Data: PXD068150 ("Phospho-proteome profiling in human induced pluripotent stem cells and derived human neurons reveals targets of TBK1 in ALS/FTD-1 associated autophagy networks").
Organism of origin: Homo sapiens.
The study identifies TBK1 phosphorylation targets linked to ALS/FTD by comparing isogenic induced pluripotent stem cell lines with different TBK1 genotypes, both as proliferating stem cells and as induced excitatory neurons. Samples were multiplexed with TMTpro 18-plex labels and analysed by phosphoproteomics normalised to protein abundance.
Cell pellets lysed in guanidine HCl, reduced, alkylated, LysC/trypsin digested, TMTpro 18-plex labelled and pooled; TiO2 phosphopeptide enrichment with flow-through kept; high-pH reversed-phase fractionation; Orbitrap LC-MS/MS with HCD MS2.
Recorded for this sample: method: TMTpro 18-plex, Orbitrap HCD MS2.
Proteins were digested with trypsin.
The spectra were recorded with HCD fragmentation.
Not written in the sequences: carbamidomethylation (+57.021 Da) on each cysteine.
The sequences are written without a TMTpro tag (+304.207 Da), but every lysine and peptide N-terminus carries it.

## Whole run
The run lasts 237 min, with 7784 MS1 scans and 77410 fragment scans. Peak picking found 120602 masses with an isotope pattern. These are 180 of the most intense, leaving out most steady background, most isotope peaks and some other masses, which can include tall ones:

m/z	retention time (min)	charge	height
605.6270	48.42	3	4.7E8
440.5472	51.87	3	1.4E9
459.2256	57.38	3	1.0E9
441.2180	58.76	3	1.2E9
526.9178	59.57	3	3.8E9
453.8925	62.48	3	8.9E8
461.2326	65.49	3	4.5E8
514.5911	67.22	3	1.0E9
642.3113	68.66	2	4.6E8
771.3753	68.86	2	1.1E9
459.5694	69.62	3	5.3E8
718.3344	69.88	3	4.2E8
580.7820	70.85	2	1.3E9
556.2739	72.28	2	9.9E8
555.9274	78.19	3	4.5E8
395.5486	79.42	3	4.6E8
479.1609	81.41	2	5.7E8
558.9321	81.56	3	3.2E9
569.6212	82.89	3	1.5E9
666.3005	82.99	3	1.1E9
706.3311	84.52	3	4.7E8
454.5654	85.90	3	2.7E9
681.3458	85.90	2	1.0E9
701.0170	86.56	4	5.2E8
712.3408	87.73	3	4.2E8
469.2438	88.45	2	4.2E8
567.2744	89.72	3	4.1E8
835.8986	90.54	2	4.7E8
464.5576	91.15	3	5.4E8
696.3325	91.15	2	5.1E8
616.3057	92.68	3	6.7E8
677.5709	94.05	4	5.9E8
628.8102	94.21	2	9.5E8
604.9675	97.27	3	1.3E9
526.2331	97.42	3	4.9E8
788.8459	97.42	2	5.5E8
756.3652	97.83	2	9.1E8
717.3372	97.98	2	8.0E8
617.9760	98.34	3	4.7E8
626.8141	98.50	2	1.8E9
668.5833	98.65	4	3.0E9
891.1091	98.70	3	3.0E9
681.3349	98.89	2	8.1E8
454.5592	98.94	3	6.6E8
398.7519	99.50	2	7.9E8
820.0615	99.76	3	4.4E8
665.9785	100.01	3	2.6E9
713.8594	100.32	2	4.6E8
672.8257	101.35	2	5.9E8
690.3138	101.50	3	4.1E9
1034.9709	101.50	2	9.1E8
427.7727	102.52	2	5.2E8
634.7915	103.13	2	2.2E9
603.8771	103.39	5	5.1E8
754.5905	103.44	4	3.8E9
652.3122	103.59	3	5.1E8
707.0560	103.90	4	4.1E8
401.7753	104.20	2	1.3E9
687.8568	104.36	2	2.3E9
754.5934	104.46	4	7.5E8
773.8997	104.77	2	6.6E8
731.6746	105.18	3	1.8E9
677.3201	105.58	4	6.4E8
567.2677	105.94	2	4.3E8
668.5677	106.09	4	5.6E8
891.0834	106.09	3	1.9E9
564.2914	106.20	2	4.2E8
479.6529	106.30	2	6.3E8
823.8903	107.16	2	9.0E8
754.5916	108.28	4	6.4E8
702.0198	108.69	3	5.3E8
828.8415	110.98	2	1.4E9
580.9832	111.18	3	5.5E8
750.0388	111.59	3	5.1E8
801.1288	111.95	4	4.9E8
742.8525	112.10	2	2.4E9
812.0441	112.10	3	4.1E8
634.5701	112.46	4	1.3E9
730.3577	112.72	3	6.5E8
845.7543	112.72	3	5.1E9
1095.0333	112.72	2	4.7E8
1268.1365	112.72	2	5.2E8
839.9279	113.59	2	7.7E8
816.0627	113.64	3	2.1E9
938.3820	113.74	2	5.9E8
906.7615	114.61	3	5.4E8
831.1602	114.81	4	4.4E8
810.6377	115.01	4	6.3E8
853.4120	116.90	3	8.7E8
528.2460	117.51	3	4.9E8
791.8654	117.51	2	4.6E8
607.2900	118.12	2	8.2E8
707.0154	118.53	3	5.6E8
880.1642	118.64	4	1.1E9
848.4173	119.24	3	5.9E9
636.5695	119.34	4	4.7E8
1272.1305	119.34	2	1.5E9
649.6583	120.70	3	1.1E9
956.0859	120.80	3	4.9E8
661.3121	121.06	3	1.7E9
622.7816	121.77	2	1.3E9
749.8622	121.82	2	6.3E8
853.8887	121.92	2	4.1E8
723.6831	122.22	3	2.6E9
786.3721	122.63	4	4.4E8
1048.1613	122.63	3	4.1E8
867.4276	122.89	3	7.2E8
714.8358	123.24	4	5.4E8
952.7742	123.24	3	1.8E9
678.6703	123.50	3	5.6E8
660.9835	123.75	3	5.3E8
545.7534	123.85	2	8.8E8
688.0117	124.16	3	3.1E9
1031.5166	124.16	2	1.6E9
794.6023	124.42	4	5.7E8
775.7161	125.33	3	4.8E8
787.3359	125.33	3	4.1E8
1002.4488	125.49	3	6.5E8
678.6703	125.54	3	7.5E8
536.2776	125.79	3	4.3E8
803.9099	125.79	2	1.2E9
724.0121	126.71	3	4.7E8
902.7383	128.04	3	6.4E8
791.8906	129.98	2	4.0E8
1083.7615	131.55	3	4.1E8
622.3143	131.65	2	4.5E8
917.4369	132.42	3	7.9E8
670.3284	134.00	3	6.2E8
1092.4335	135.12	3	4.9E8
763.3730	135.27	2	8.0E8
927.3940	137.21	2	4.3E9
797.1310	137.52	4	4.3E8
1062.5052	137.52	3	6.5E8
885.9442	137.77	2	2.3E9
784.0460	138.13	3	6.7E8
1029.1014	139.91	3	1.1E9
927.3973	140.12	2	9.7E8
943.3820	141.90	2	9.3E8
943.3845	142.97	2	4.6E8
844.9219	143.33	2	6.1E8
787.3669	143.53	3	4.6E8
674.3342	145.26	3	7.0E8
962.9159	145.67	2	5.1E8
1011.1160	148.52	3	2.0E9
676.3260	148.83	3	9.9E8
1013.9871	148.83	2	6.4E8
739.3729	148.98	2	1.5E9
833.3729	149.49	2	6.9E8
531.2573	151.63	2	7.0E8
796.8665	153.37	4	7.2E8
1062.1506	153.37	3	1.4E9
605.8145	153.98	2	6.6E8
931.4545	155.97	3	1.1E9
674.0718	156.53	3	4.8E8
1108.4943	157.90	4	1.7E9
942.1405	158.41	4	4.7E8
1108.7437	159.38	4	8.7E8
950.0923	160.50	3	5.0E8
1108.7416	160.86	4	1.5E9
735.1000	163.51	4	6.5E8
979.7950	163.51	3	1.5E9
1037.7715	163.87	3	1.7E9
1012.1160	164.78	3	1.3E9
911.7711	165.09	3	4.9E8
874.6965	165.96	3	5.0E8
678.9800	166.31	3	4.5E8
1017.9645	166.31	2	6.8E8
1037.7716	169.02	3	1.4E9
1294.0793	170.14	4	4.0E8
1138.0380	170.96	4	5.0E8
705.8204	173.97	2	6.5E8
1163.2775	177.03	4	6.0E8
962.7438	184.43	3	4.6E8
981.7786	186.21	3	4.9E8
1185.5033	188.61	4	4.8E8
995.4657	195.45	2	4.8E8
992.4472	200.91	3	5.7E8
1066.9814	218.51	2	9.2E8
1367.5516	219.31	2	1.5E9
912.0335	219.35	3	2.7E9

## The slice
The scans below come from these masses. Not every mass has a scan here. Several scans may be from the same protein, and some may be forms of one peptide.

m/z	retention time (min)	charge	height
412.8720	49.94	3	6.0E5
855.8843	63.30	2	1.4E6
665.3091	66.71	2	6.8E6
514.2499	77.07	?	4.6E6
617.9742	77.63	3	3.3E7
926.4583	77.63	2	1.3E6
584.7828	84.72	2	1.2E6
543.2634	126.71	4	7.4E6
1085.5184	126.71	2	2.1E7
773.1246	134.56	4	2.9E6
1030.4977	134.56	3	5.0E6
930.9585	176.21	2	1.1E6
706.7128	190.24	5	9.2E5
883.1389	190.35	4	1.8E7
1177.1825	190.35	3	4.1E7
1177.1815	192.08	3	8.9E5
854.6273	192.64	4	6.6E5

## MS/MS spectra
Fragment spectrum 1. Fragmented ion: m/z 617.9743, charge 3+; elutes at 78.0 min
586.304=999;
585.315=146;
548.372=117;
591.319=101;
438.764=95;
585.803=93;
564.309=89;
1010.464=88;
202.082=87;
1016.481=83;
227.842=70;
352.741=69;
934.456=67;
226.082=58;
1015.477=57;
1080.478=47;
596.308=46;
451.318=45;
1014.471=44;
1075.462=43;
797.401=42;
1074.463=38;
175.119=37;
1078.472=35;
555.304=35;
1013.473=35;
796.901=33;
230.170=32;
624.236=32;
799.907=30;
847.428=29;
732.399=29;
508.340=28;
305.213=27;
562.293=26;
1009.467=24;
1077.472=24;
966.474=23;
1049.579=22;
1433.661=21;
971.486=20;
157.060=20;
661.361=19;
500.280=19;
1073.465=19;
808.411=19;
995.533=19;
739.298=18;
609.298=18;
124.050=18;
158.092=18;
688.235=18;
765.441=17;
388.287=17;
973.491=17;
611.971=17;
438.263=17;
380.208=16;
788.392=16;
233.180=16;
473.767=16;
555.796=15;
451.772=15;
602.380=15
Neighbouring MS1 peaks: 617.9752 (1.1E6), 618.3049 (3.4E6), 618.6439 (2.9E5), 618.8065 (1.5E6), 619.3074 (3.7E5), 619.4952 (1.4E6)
Match: NRS[Phospho]DTEQEGK
Reliability: 0.90
Explained peaks:
| m/z | ion |
|---|---|
| 451.32 | y1 |
| 508.34 | y2 |
| 765.44 | y4 |
| 995.53 | y6 |
| 1433.66 | y9 |
| 380.21 | b4-H3PO4++ |
| 585.32 | prec-H3PO4+++ |
| 611.97 | prec-H2O+++ |
| 305.21 | cleaved tag |

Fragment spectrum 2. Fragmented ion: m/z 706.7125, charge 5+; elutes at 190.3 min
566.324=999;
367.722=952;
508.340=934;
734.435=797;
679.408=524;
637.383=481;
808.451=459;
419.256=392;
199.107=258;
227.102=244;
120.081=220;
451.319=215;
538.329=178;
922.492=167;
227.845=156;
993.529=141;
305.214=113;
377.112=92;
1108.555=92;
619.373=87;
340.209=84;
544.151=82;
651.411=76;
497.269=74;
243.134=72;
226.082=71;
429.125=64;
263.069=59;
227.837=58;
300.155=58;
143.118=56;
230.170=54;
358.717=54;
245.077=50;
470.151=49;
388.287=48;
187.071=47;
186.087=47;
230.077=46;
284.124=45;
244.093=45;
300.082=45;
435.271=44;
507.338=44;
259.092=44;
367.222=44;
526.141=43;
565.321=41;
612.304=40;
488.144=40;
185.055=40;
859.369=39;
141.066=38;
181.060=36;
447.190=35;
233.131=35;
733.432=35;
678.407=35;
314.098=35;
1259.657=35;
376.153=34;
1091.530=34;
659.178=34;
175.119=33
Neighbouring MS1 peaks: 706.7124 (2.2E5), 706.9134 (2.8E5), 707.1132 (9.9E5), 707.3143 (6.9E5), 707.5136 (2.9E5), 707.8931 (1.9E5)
Match: NFLENADDS[Phospho]DEDEENDM[Oxidation]IEGIPEGK
Reliability: 0.90
Explained peaks:
| m/z | ion |
|---|---|
| 451.32 | y1 |
| 508.34 | y2 |
| 637.38 | y3 |
| 734.44 | y4 |
| 367.72 | y4++ |
| 419.26 | b1 |
| 566.32 | b2 |
| 679.41 | b3 |
| 808.45 | b4 |
| 922.49 | b5 |
| 993.53 | b6 |
| 1108.56 | b7 |
| 619.37 | y3-H2O |
| 358.72 | y4-H2O++ |
| 565.32 | y8-NH3++ |
| 1091.53 | b7-NH3 |
| 538.33 | a2 |
| 651.41 | a3 |
| 186.09 | int(NA) |
| 187.07 | int(AD) |
| 199.11 | int(PE-CO) |
| 226.08 | int(EN-H2O) |
| 227.10 | int(PE) |
| 230.08 | int(ND) |
| 243.13 | int(LE) |
| 244.09 | int(EN) |
| 245.08 | int(DE) |
| 259.09 | int(EE) |
| 263.07 | int(DM[Oxidation]) |
| 284.12 | int(PEG) |
| 300.16 | int(IEG) |
| 376.15 | int(DM[Oxidation]I) |
| 377.11 | int(NDM[Oxidation]) |
| 447.19 | int(M[Oxidation]IEG) |
| 120.08 | immonium F |
| 305.21 | cleaved tag |

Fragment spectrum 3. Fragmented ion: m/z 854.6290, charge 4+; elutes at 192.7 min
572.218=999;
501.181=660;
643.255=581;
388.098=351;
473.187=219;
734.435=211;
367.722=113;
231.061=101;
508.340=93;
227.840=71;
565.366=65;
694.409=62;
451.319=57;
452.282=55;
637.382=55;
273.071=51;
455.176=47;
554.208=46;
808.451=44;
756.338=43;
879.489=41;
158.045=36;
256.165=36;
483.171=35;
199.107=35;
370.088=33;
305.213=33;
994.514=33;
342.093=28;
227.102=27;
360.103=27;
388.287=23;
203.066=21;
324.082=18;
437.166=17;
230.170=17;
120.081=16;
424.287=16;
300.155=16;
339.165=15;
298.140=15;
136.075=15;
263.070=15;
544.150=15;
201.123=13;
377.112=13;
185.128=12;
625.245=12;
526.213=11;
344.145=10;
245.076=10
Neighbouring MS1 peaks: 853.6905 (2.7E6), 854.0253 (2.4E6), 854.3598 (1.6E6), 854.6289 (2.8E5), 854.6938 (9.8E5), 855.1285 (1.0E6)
Against scan 2, this peptide measures about 114.04 Da lighter. Recurring here: scan 2's y1, y2, y3, y4 and y4++. Shifted by that mass: that scan's b2 to 452.28 (b1 here), b3 to 565.37 (b2 here), b4 to 694.41 (b3 here), b5 to 808.45 (b4 here), b6 to 879.49 (b5 here).
Match: FLENADDS[Phospho]DEDEENDM[Oxidation]IEGIPEGK
Reliability: 0.90
Explained peaks:
| m/z | ion |
|---|---|
| 451.32 | y1 |
| 508.34 | y2 |
| 637.38 | y3 |
| 734.44 | y4 |
| 367.72 | y4++ |
| 452.28 | b1 |
| 565.37 | b2 |
| 694.41 | b3 |
| 808.45 | b4 |
| 879.49 | b5 |
| 994.51 | b6 |
| 424.29 | a1 |
| 120.08 | immonium F |
| 305.21 | cleaved tag |

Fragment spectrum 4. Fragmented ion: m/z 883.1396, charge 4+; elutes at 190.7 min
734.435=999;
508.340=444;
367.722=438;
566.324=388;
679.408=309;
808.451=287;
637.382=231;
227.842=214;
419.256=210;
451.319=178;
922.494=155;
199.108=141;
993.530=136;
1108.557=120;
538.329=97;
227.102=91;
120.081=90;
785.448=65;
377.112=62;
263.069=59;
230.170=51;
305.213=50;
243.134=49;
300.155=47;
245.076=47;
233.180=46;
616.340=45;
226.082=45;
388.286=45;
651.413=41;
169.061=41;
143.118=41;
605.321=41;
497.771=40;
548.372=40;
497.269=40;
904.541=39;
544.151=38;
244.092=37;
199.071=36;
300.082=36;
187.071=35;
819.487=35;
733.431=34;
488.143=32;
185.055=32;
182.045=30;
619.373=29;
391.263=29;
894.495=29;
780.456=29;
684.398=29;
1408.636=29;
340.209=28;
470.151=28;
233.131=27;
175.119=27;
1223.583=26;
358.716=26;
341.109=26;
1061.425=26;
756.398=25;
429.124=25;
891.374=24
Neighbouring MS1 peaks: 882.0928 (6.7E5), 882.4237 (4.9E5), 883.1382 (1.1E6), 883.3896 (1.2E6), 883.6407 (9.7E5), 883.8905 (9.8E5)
Same neutral mass as scan 2, at another charge and at about the same time. The peaks in common include that scan's b5, b6, b7, y1, y2, y3, y4 and y4++.
Match: NFLENADDS[Phospho]DEDEENDM[Oxidation]IEGIPEGK
Reliability: 0.99
Explained peaks:
| m/z | ion |
|---|---|
| 451.32 | y1 |
| 508.34 | y2 |
| 637.38 | y3 |
| 734.44 | y4 |
| 367.72 | y4++ |
| 904.54 | y6 |
| 419.26 | b1 |
| 566.32 | b2 |
| 679.41 | b3 |
| 808.45 | b4 |
| 922.49 | b5 |
| 993.53 | b6 |
| 1108.56 | b7 |
| 1223.58 | b8 |
| 619.37 | y3-H2O |
| 358.72 | y4-H2O++ |
| 391.26 | a1 |
| 538.33 | a2 |
| 651.41 | a3 |
| 780.46 | a4 |
| 894.50 | a5 |
| 187.07 | int(AD) |
| 199.11 | int(PE-CO) |
| 226.08 | int(EN-H2O) |
| 227.10 | int(PE) |
| 243.13 | int(LE) |
| 244.09 | int(EN) |
| 245.08 | int(DE) |
| 263.07 | int(DM[Oxidation]) |
| 300.16 | int(IEG) |
| 377.11 | int(NDM[Oxidation]) |
| 120.08 | immonium F |
| 305.21 | cleaved tag |

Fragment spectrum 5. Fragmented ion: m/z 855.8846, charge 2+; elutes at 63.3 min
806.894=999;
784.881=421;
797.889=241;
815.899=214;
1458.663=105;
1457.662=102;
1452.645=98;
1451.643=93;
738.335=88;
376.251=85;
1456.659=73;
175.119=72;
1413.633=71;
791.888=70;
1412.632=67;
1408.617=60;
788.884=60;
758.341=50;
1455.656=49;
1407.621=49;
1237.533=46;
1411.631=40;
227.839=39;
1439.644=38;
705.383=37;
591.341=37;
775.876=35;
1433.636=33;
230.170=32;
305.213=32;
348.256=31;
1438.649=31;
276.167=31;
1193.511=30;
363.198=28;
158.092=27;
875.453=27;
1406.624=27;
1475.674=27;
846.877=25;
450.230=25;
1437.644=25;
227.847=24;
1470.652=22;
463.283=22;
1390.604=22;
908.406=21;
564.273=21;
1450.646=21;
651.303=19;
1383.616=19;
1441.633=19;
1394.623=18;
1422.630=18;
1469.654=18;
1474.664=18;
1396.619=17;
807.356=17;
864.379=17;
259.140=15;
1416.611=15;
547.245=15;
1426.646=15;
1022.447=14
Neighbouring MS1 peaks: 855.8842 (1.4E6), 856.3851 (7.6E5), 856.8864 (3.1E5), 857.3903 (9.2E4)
Match: ASQNTS[Phospho]SSNSSTR
Reliability: 0.80
Alternative assignments: ASQNT[Phospho]SSSNSSTR (confidence 0.15)
The site of the modification is ambiguous.
Explained peaks for the first candidate:
| m/z | ion |
|---|---|
| 175.12 | y1 |
| 276.17 | y2 |
| 363.20 | y3 |
| 450.23 | y4 |
| 564.27 | y5 |
| 651.30 | y6 |
| 738.34 | y7 |
| 376.25 | b1 |
| 463.28 | b2 |
| 591.34 | b3 |
| 705.38 | b4 |
| 158.09 | y1-NH3 |
| 259.14 | y2-NH3 |
| 547.25 | y5-NH3 |
| 807.36 | y8-H3PO4 |
| 908.41 | y9-H3PO4 |
| 1022.45 | y10-H3PO4 |
| 1237.53 | y12-H3PO4 |
| 875.45 | b6-H3PO4 |
| 348.26 | a1 |
| 806.89 | prec-H3PO4++ |
| 846.88 | prec-H2O++ |
| 305.21 | cleaved tag |

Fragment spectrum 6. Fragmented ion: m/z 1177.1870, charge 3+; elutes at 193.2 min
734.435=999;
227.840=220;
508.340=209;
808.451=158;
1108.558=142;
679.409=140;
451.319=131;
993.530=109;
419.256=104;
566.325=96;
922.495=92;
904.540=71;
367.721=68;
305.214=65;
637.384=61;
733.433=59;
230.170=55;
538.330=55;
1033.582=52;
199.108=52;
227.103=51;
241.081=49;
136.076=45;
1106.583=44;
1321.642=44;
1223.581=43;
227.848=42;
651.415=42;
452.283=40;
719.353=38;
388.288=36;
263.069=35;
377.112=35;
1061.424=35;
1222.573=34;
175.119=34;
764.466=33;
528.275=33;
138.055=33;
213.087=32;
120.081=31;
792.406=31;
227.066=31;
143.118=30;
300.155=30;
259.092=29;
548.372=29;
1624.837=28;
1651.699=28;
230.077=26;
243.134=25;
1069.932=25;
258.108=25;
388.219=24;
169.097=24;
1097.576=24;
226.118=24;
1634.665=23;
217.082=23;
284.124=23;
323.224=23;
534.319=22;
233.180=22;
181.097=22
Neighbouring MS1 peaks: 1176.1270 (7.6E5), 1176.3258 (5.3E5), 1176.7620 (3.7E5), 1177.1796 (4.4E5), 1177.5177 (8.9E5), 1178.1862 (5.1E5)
The same neutral mass as scan 4, in a different charge state, but 3 min later. The peaks in common include that scan's b7, b8, y1, y2, y3, y4, y4++ and y6.
Match: NFLENADDS[Phospho]DEDEENDM[Oxidation]IEGIPEGK
Reliability: 0.99
Explained peaks:
| m/z | ion |
|---|---|
| 451.32 | y1 |
| 508.34 | y2 |
| 637.38 | y3 |
| 734.44 | y4 |
| 367.72 | y4++ |
| 904.54 | y6 |
| 1033.58 | y7 |
| 419.26 | b1 |
| 566.33 | b2 |
| 679.41 | b3 |
| 808.45 | b4 |
| 922.50 | b5 |
| 993.53 | b6 |
| 1108.56 | b7 |
| 1223.58 | b8 |
| 1634.67 | b11 |
| 1651.70 | b12-H3PO4 |
| 538.33 | a2 |
| 651.42 | a3 |
| 199.11 | int(PE-CO) |
| 227.10 | int(PE) |
| 230.08 | int(ND) |
| 241.08 | int(EE-H2O) |
| 243.13 | int(LE) |
| 259.09 | int(EE) |
| 263.07 | int(DM[Oxidation]) |
| 284.12 | int(PEG) |
| 300.16 | int(IEG) |
| 377.11 | int(NDM[Oxidation]) |
| 120.08 | immonium F |
| 305.21 | cleaved tag |

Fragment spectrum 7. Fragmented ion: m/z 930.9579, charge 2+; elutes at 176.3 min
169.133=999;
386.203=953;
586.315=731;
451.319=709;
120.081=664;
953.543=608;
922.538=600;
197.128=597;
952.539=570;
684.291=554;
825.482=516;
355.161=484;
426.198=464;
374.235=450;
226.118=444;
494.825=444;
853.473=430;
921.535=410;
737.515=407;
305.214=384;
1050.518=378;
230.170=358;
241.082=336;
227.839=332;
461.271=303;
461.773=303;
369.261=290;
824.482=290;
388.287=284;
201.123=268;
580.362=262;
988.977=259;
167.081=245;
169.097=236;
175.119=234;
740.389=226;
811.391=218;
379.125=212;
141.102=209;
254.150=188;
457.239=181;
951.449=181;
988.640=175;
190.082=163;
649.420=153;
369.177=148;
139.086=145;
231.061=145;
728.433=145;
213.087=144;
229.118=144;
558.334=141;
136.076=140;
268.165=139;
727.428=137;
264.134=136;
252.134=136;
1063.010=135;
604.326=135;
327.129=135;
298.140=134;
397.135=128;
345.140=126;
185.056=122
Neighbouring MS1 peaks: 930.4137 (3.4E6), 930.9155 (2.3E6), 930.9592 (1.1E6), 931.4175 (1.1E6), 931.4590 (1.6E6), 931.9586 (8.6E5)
Match: S[Phospho]PDPGIVPQEAPVGN
Reliability: 0.99
Explained peaks:
| m/z | ion |
|---|---|
| 190.08 | y2 |
| 386.20 | y4 |
| 457.24 | y5 |
| 811.39 | y8 |
| 684.29 | b3 |
| 951.45 | b6 |
| 1050.52 | b7 |
| 369.18 | y4-NH3 |
| 586.32 | b3-H3PO4 |
| 740.39 | b5-H3PO4 |
| 853.47 | b6-H3PO4 |
| 952.54 | b7-H3PO4 |
| 254.15 | int(PVG) |
| 268.17 | int(PGI) |
| 298.14 | int(EAP) |
| 355.16 | int(PQE) |
| 426.20 | int(PQEA) |
| 305.21 | cleaved tag |
| 953.54 | b7-H3PO4 iso1 |

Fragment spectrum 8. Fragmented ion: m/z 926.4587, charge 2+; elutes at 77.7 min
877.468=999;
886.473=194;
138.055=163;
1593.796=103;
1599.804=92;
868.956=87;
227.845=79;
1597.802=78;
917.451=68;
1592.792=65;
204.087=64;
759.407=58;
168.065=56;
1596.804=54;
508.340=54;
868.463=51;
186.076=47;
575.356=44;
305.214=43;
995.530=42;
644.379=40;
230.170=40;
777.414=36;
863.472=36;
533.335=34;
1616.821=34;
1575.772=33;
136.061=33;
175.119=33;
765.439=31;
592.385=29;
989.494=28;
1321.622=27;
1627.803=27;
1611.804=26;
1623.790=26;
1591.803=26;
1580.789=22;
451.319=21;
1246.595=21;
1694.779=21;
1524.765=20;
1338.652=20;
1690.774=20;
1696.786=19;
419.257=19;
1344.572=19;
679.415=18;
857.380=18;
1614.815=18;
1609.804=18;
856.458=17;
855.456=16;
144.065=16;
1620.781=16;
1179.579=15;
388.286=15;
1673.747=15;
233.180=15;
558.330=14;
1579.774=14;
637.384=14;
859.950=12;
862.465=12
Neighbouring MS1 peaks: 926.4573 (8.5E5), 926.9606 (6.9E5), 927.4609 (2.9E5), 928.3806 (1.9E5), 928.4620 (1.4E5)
Same neutral mass as scan 1, in a different charge state and at about the same time. Shared peaks include that scan's y1, y2, y4 and y6.
Match: NRS[Phospho]DTEQEGK
Reliability: 0.99
Explained peaks:
| m/z | ion |
|---|---|
| 451.32 | y1 |
| 508.34 | y2 |
| 637.38 | y3 |
| 765.44 | y4 |
| 995.53 | y6 |
| 419.26 | b1 |
| 575.36 | b2 |
| 857.38 | b4 |
| 1344.57 | b8 |
| 1179.58 | y8-H3PO4 |
| 558.33 | b2-NH3 |
| 644.38 | b3-H3PO4 |
| 759.41 | b4-H3PO4 |
| 989.49 | b6-H3PO4 |
| 1246.60 | b8-H3PO4 |
| 877.47 | prec-H3PO4++ |
| 917.45 | prec-H2O++ |
| 305.21 | cleaved tag |

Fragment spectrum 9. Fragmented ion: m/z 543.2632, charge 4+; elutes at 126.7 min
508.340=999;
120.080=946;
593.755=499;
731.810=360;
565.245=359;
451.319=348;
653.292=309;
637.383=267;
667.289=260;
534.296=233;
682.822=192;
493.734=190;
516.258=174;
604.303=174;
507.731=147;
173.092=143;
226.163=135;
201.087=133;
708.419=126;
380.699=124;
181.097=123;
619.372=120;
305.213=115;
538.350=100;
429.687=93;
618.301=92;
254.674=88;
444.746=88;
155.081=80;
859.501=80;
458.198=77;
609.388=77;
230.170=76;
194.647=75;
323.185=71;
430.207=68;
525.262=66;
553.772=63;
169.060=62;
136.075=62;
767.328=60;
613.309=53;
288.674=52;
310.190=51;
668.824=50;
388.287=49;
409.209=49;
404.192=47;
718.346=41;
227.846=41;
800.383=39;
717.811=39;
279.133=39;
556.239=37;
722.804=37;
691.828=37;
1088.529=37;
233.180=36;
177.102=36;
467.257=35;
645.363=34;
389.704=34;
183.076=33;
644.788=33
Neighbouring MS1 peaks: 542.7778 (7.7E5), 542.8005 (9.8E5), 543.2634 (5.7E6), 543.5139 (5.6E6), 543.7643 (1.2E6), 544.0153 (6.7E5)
Match: RDS[Phospho]DGVDGFEAEGK
Reliability: 0.99
Explained peaks:
| m/z | ion |
|---|---|
| 451.32 | y1 |
| 226.16 | y1++ |
| 508.34 | y2 |
| 254.67 | y2++ |
| 637.38 | y3 |
| 708.42 | y4 |
| 288.67 | b2++ |
| 429.69 | b4++ |
| 458.20 | b5++ |
| 507.73 | b6++ |
| 565.25 | b7++ |
| 593.76 | b8++ |
| 667.29 | b9++ |
| 731.81 | b10++ |
| 767.33 | b11++ |
| 619.37 | y3-H2O |
| 310.19 | y3-H2O++ |
| 645.36 | b3-H3PO4 |
| 323.19 | b3-H3PO4++ |
| 380.70 | b4-H3PO4++ |
| 409.21 | b5-H3PO4++ |
| 516.26 | b7-H3PO4++ |
| 556.24 | b7-H2O++ |
| 1088.53 | b8-H3PO4 |
| 618.30 | b9-H3PO4++ |
| 682.82 | b10-H3PO4++ |
| 722.80 | b10-H2O++ |
| 718.35 | b11-H3PO4++ |
| 173.09 | int(EA-CO) |
| 183.08 | int(EA-H2O) |
| 201.09 | int(EA) |
| 120.08 | immonium F |
| 305.21 | cleaved tag |

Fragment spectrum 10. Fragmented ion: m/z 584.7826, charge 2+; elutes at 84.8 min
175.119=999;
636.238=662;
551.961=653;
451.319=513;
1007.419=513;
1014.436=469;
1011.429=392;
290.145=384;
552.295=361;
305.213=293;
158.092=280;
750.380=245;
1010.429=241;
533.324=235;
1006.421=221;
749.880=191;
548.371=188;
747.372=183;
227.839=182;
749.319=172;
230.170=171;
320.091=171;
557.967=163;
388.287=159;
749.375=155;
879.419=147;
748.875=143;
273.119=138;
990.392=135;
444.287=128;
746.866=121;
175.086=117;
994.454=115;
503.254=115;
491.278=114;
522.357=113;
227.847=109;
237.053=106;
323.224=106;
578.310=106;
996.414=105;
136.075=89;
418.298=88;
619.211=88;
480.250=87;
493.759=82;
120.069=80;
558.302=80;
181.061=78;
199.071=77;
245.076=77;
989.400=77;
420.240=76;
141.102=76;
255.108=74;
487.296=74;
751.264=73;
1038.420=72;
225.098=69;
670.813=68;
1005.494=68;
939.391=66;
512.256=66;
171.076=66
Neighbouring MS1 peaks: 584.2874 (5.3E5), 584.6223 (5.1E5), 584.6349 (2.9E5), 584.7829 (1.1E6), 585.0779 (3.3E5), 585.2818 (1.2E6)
Match: IDCGEDR
Reliability: 0.99
Explained peaks:
| m/z | ion |
|---|---|
| 175.12 | y1 |
| 290.15 | y2 |
| 636.24 | y5 |
| 751.26 | y6 |
| 418.30 | b1 |
| 533.32 | b2 |
| 750.38 | b4 |
| 879.42 | b5 |
| 994.45 | b6 |
| 158.09 | y1-NH3 |
| 273.12 | y2-NH3 |
| 619.21 | y5-NH3 |
| 305.21 | cleaved tag |

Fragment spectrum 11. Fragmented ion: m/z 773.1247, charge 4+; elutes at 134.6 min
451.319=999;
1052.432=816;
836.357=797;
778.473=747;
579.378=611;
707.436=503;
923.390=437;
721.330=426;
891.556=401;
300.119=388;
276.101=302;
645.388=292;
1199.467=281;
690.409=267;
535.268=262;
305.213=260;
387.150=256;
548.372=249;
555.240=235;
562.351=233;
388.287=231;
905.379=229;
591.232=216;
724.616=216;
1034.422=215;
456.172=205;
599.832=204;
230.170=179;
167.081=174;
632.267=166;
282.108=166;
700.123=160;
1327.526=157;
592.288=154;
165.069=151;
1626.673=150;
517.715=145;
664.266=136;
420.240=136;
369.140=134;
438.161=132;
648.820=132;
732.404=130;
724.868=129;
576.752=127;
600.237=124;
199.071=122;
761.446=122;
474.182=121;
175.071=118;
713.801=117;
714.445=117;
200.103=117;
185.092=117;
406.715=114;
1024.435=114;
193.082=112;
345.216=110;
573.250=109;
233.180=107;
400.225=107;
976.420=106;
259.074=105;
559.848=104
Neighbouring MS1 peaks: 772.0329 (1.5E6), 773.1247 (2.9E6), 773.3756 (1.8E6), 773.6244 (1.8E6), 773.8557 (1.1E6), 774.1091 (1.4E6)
Match: DDGEDSEM[Oxidation]QVEAPSDSSVIAQQK
Reliability: 0.99
Explained peaks:
| m/z | ion |
|---|---|
| 451.32 | y1 |
| 579.38 | y2 |
| 707.44 | y3 |
| 778.47 | y4 |
| 891.56 | y5 |
| 732.40 | y11++ |
| 420.24 | b1 |
| 535.27 | b2 |
| 592.29 | b3 |
| 721.33 | b4 |
| 836.36 | b5 |
| 923.39 | b6 |
| 1052.43 | b7 |
| 1199.47 | b8 |
| 1327.53 | b9 |
| 1626.67 | b12 |
| 562.35 | y2-NH3 |
| 690.41 | y3-NH3 |
| 761.45 | y4-NH3 |
| 905.38 | b6-H2O |
| 1034.42 | b7-H2O |
| 1024.44 | a7 |
| 167.08 | int(PS-H2O) |
| 175.07 | int(SS) |
| 185.09 | int(PS) |
| 200.10 | int(AQ) |
| 276.10 | int(M[Oxidation]Q) |
| 282.11 | int(PSD-H2O) |
| 300.12 | int(PSD) |
| 387.15 | int(PSDS) |
| 474.18 | int(PSDSS) |
| 573.25 | int(PSDSSV) |
| 305.21 | cleaved tag |

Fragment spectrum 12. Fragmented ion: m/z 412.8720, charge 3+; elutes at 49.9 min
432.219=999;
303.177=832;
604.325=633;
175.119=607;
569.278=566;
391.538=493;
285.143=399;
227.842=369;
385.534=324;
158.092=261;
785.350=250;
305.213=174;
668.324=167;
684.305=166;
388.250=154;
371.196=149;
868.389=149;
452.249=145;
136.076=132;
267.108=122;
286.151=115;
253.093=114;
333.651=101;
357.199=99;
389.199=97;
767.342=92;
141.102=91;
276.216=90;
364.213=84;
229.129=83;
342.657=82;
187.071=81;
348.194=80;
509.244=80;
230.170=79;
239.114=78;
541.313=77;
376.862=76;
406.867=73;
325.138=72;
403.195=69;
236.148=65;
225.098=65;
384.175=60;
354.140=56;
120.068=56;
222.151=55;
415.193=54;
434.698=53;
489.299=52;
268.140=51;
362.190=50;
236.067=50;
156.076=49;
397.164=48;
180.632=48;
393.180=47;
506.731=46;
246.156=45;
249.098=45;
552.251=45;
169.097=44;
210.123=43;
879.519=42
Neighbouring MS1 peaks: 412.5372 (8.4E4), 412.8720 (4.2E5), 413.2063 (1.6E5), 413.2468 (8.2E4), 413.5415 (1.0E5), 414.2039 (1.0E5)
Match: M[Oxidation]TDHEGAR
Reliability: 0.99
Explained peaks:
| m/z | ion |
|---|---|
| 175.12 | y1 |
| 246.16 | y2 |
| 303.18 | y3 |
| 432.22 | y4 |
| 569.28 | y5 |
| 285.14 | y5++ |
| 684.31 | y6 |
| 342.66 | y6++ |
| 785.35 | y7 |
| 393.18 | y7++ |
| 452.25 | b1 |
| 668.32 | b3 |
| 403.20 | b4++ |
| 158.09 | y1-NH3 |
| 229.13 | y2-NH3 |
| 286.15 | y3-NH3 |
| 415.19 | y4-NH3 |
| 552.25 | y5-NH3 |
| 333.65 | y6-H2O++ |
| 767.34 | y7-H2O |
| 384.18 | y7-H2O++ |
| 489.30 | b2-CH4SO |
| 604.33 | b3-CH4SO |
| 391.54 | prec-CH4SO+++ |
| 406.87 | prec-H2O+++ |
| 187.07 | int(EG) |
| 225.10 | int(DH-CO) |
| 239.11 | int(HE-CO) |
| 249.10 | int(HE-H2O) |
| 253.09 | int(DH) |
| 267.11 | int(HE) |
| 354.14 | int(TDH) |
| 305.21 | cleaved tag |

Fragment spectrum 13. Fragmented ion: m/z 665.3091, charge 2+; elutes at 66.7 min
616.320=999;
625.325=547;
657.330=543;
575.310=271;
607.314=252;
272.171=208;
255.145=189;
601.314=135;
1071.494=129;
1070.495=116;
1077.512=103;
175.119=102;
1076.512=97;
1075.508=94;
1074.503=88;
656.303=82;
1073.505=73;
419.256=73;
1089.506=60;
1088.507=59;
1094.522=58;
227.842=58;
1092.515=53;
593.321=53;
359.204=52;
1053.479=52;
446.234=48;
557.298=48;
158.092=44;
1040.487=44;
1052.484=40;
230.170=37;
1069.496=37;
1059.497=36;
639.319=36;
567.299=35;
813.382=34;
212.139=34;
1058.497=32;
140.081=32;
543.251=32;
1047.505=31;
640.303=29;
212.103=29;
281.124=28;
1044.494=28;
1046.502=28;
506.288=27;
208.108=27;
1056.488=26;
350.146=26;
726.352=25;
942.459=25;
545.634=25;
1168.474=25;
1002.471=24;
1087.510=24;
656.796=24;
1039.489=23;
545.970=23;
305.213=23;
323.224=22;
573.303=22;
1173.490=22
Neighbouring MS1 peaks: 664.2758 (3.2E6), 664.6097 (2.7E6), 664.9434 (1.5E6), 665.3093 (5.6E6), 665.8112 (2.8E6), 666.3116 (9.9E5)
Match: NSS[Phospho]PNSSPR
Reliability: 0.99
Explained peaks:
| m/z | ion |
|---|---|
| 175.12 | y1 |
| 272.17 | y2 |
| 359.20 | y3 |
| 446.23 | y4 |
| 657.33 | y6 |
| 419.26 | b1 |
| 506.29 | b2 |
| 158.09 | y1-NH3 |
| 255.15 | y2-NH3 |
| 543.25 | y5-NH3 |
| 639.32 | y6-H2O |
| 640.30 | y6-NH3 |
| 726.35 | y7-H3PO4 |
| 813.38 | y8-H3PO4 |
| 575.31 | b3-H3PO4 |
| 616.32 | prec-H3PO4++ |
| 656.30 | prec-H2O++ |
| 656.80 | prec-NH3++ |
| 212.10 | int(PN) |
| 305.21 | cleaved tag |

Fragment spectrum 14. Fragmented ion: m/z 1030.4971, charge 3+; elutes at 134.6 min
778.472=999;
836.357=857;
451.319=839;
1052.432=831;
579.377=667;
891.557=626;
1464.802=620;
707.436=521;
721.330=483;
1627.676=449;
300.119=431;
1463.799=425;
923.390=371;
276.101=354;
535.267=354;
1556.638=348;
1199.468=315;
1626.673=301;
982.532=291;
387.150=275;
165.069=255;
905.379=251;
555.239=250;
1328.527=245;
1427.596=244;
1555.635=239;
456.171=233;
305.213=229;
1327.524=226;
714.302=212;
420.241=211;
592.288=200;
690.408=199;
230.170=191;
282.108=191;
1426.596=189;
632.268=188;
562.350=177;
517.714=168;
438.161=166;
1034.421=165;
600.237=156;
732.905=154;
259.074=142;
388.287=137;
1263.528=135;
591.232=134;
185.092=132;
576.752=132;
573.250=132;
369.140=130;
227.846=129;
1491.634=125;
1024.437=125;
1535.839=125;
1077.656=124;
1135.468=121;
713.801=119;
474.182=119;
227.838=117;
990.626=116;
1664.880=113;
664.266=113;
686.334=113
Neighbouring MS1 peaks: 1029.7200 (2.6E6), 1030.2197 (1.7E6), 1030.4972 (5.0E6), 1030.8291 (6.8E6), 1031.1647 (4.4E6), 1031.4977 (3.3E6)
Same neutral mass as scan 11, at another charge and at about the same time. The peaks in common include scan 11's b8, b9, b12, y1, y2, y3, y4 and y5.
Match: DDGEDSEM[Oxidation]QVEAPSDSSVIAQQK
Reliability: 0.99
Explained peaks:
| m/z | ion |
|---|---|
| 451.32 | y1 |
| 579.38 | y2 |
| 707.44 | y3 |
| 778.47 | y4 |
| 891.56 | y5 |
| 990.63 | y6 |
| 1077.66 | y7 |
| 1463.80 | y11 |
| 420.24 | b1 |
| 535.27 | b2 |
| 592.29 | b3 |
| 721.33 | b4 |
| 836.36 | b5 |
| 923.39 | b6 |
| 1052.43 | b7 |
| 1199.47 | b8 |
| 1327.52 | b9 |
| 1426.60 | b10 |
| 1555.64 | b11 |
| 1626.67 | b12 |
| 562.35 | y2-NH3 |
| 690.41 | y3-NH3 |
| 905.38 | b6-H2O |
| 1034.42 | b7-H2O |
| 1135.47 | b8-CH4SO |
| 1263.53 | b9-CH4SO |
| 1491.63 | b11-CH4SO |
| 1024.44 | a7 |
| 185.09 | int(PS) |
| 276.10 | int(M[Oxidation]Q) |
| 282.11 | int(PSD-H2O) |
| 300.12 | int(PSD) |
| 387.15 | int(PSDS) |
| 474.18 | int(PSDSS) |
| 573.25 | int(PSDSSV) |
| 305.21 | cleaved tag |
| 1328.53 | b9 iso1 |
| 1427.60 | b10 iso1 |
| 1464.80 | y11 iso1 |
| 1556.64 | b11 iso1 |
| 1627.68 | b12 iso1 |

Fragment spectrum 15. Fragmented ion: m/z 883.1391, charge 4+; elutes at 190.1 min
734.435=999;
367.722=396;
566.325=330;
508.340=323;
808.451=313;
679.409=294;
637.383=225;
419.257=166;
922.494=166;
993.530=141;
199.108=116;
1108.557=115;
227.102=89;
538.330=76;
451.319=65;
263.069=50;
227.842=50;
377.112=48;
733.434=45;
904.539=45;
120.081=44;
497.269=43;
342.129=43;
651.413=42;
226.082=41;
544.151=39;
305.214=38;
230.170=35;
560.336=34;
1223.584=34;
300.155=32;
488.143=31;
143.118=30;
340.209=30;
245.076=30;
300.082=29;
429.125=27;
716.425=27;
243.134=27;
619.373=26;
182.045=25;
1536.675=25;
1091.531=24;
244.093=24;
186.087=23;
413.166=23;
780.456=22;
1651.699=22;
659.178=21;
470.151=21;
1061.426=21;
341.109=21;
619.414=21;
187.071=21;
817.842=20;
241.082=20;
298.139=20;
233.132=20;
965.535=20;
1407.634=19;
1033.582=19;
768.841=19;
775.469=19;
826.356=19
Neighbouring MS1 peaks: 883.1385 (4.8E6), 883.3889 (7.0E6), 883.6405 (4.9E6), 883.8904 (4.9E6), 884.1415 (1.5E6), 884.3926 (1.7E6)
Same neutral mass as scan 2, in a different charge state and at about the same time. Recurring here: scan 2's b5, b6, b7, y1, y2, y3, y4 and y4++.
Match: NFLENADDS[Phospho]DEDEENDM[Oxidation]IEGIPEGK
Reliability: 0.99
Explained peaks:
| m/z | ion |
|---|---|
| 451.32 | y1 |
| 508.34 | y2 |
| 637.38 | y3 |
| 734.44 | y4 |
| 367.72 | y4++ |
| 904.54 | y6 |
| 1033.58 | y7 |
| 419.26 | b1 |
| 566.33 | b2 |
| 679.41 | b3 |
| 808.45 | b4 |
| 922.49 | b5 |
| 993.53 | b6 |
| 1108.56 | b7 |
| 1223.58 | b8 |
| 619.37 | y3-H2O |
| 716.43 | y4-H2O |
| 1091.53 | b7-NH3 |
| 1407.63 | b10-H3PO4 |
| 1536.68 | b11-H3PO4 |
| 1651.70 | b12-H3PO4 |
| 538.33 | a2 |
| 651.41 | a3 |
| 780.46 | a4 |
| 965.54 | a6 |
| 186.09 | int(NA) |
| 187.07 | int(AD) |
| 199.11 | int(PE-CO) |
| 226.08 | int(EN-H2O) |
| 227.10 | int(PE) |
| 243.13 | int(LE) |
| 244.09 | int(EN) |
| 245.08 | int(DE) |
| 263.07 | int(DM[Oxidation]) |
| 300.16 | int(IEG) |
| 377.11 | int(NDM[Oxidation]) |
| 120.08 | immonium F |
| 305.21 | cleaved tag |

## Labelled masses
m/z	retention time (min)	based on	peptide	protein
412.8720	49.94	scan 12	M[Oxidation]TDHEGAR	STRN3
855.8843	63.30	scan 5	ASQNTS[Phospho]SSNSSTR (site uncertain)	ZFR
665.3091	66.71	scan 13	NSS[Phospho]PNSSPR	USP6 (or a close relative)
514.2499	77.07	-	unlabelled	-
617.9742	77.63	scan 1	NRS[Phospho]DTEQEGK	THOC5
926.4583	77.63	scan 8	NRS[Phospho]DTEQEGK	THOC5
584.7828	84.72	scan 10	IDCGEDR	USP6 (or a close relative)
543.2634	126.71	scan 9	RDS[Phospho]DGVDGFEAEGK	ZFR
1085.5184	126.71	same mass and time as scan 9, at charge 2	RDS[Phospho]DGVDGFEAEGK	ZFR
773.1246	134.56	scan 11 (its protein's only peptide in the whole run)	DDGEDSEM[Oxidation]QVEAPSDSSVIAQQK	CPSF2 (rests on one peptide)
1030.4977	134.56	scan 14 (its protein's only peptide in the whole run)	DDGEDSEM[Oxidation]QVEAPSDSSVIAQQK	CPSF2 (rests on one peptide)
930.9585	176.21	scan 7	S[Phospho]PDPGIVPQEAPVGN	SEC16A
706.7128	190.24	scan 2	NFLENADDS[Phospho]DEDEENDM[Oxidation]IEGIPEGK	STRN3
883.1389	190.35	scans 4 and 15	NFLENADDS[Phospho]DEDEENDM[Oxidation]IEGIPEGK	STRN3
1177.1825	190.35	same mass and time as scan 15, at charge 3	NFLENADDS[Phospho]DEDEENDM[Oxidation]IEGIPEGK	STRN3
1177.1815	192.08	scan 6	NFLENADDS[Phospho]DEDEENDM[Oxidation]IEGIPEGK	STRN3
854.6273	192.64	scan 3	FLENADDS[Phospho]DEDEENDM[Oxidation]IEGIPEGK	STRN3

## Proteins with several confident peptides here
- Scans 2, 3, 4, 6, 12 and 15: 3 peptides of Striatin-3 (STRN3, Q13033). These scans cover residues 249-273 and 403-410 of its 797 residues.
- Scans 5 and 9: 2 peptides of Zinc finger RNA-binding protein (ZFR, Q96KR1). These scans cover residues 364-376 and 1052-1065 of its 1074 residues.
- Scans 10 and 13: 2 peptides of Ubiquitin carboxyl-terminal hydrolase 6 (USP6, P35125). These scans cover residues 979-985 and 1190-1198 of its 1406 residues. Each could also come from a close relative.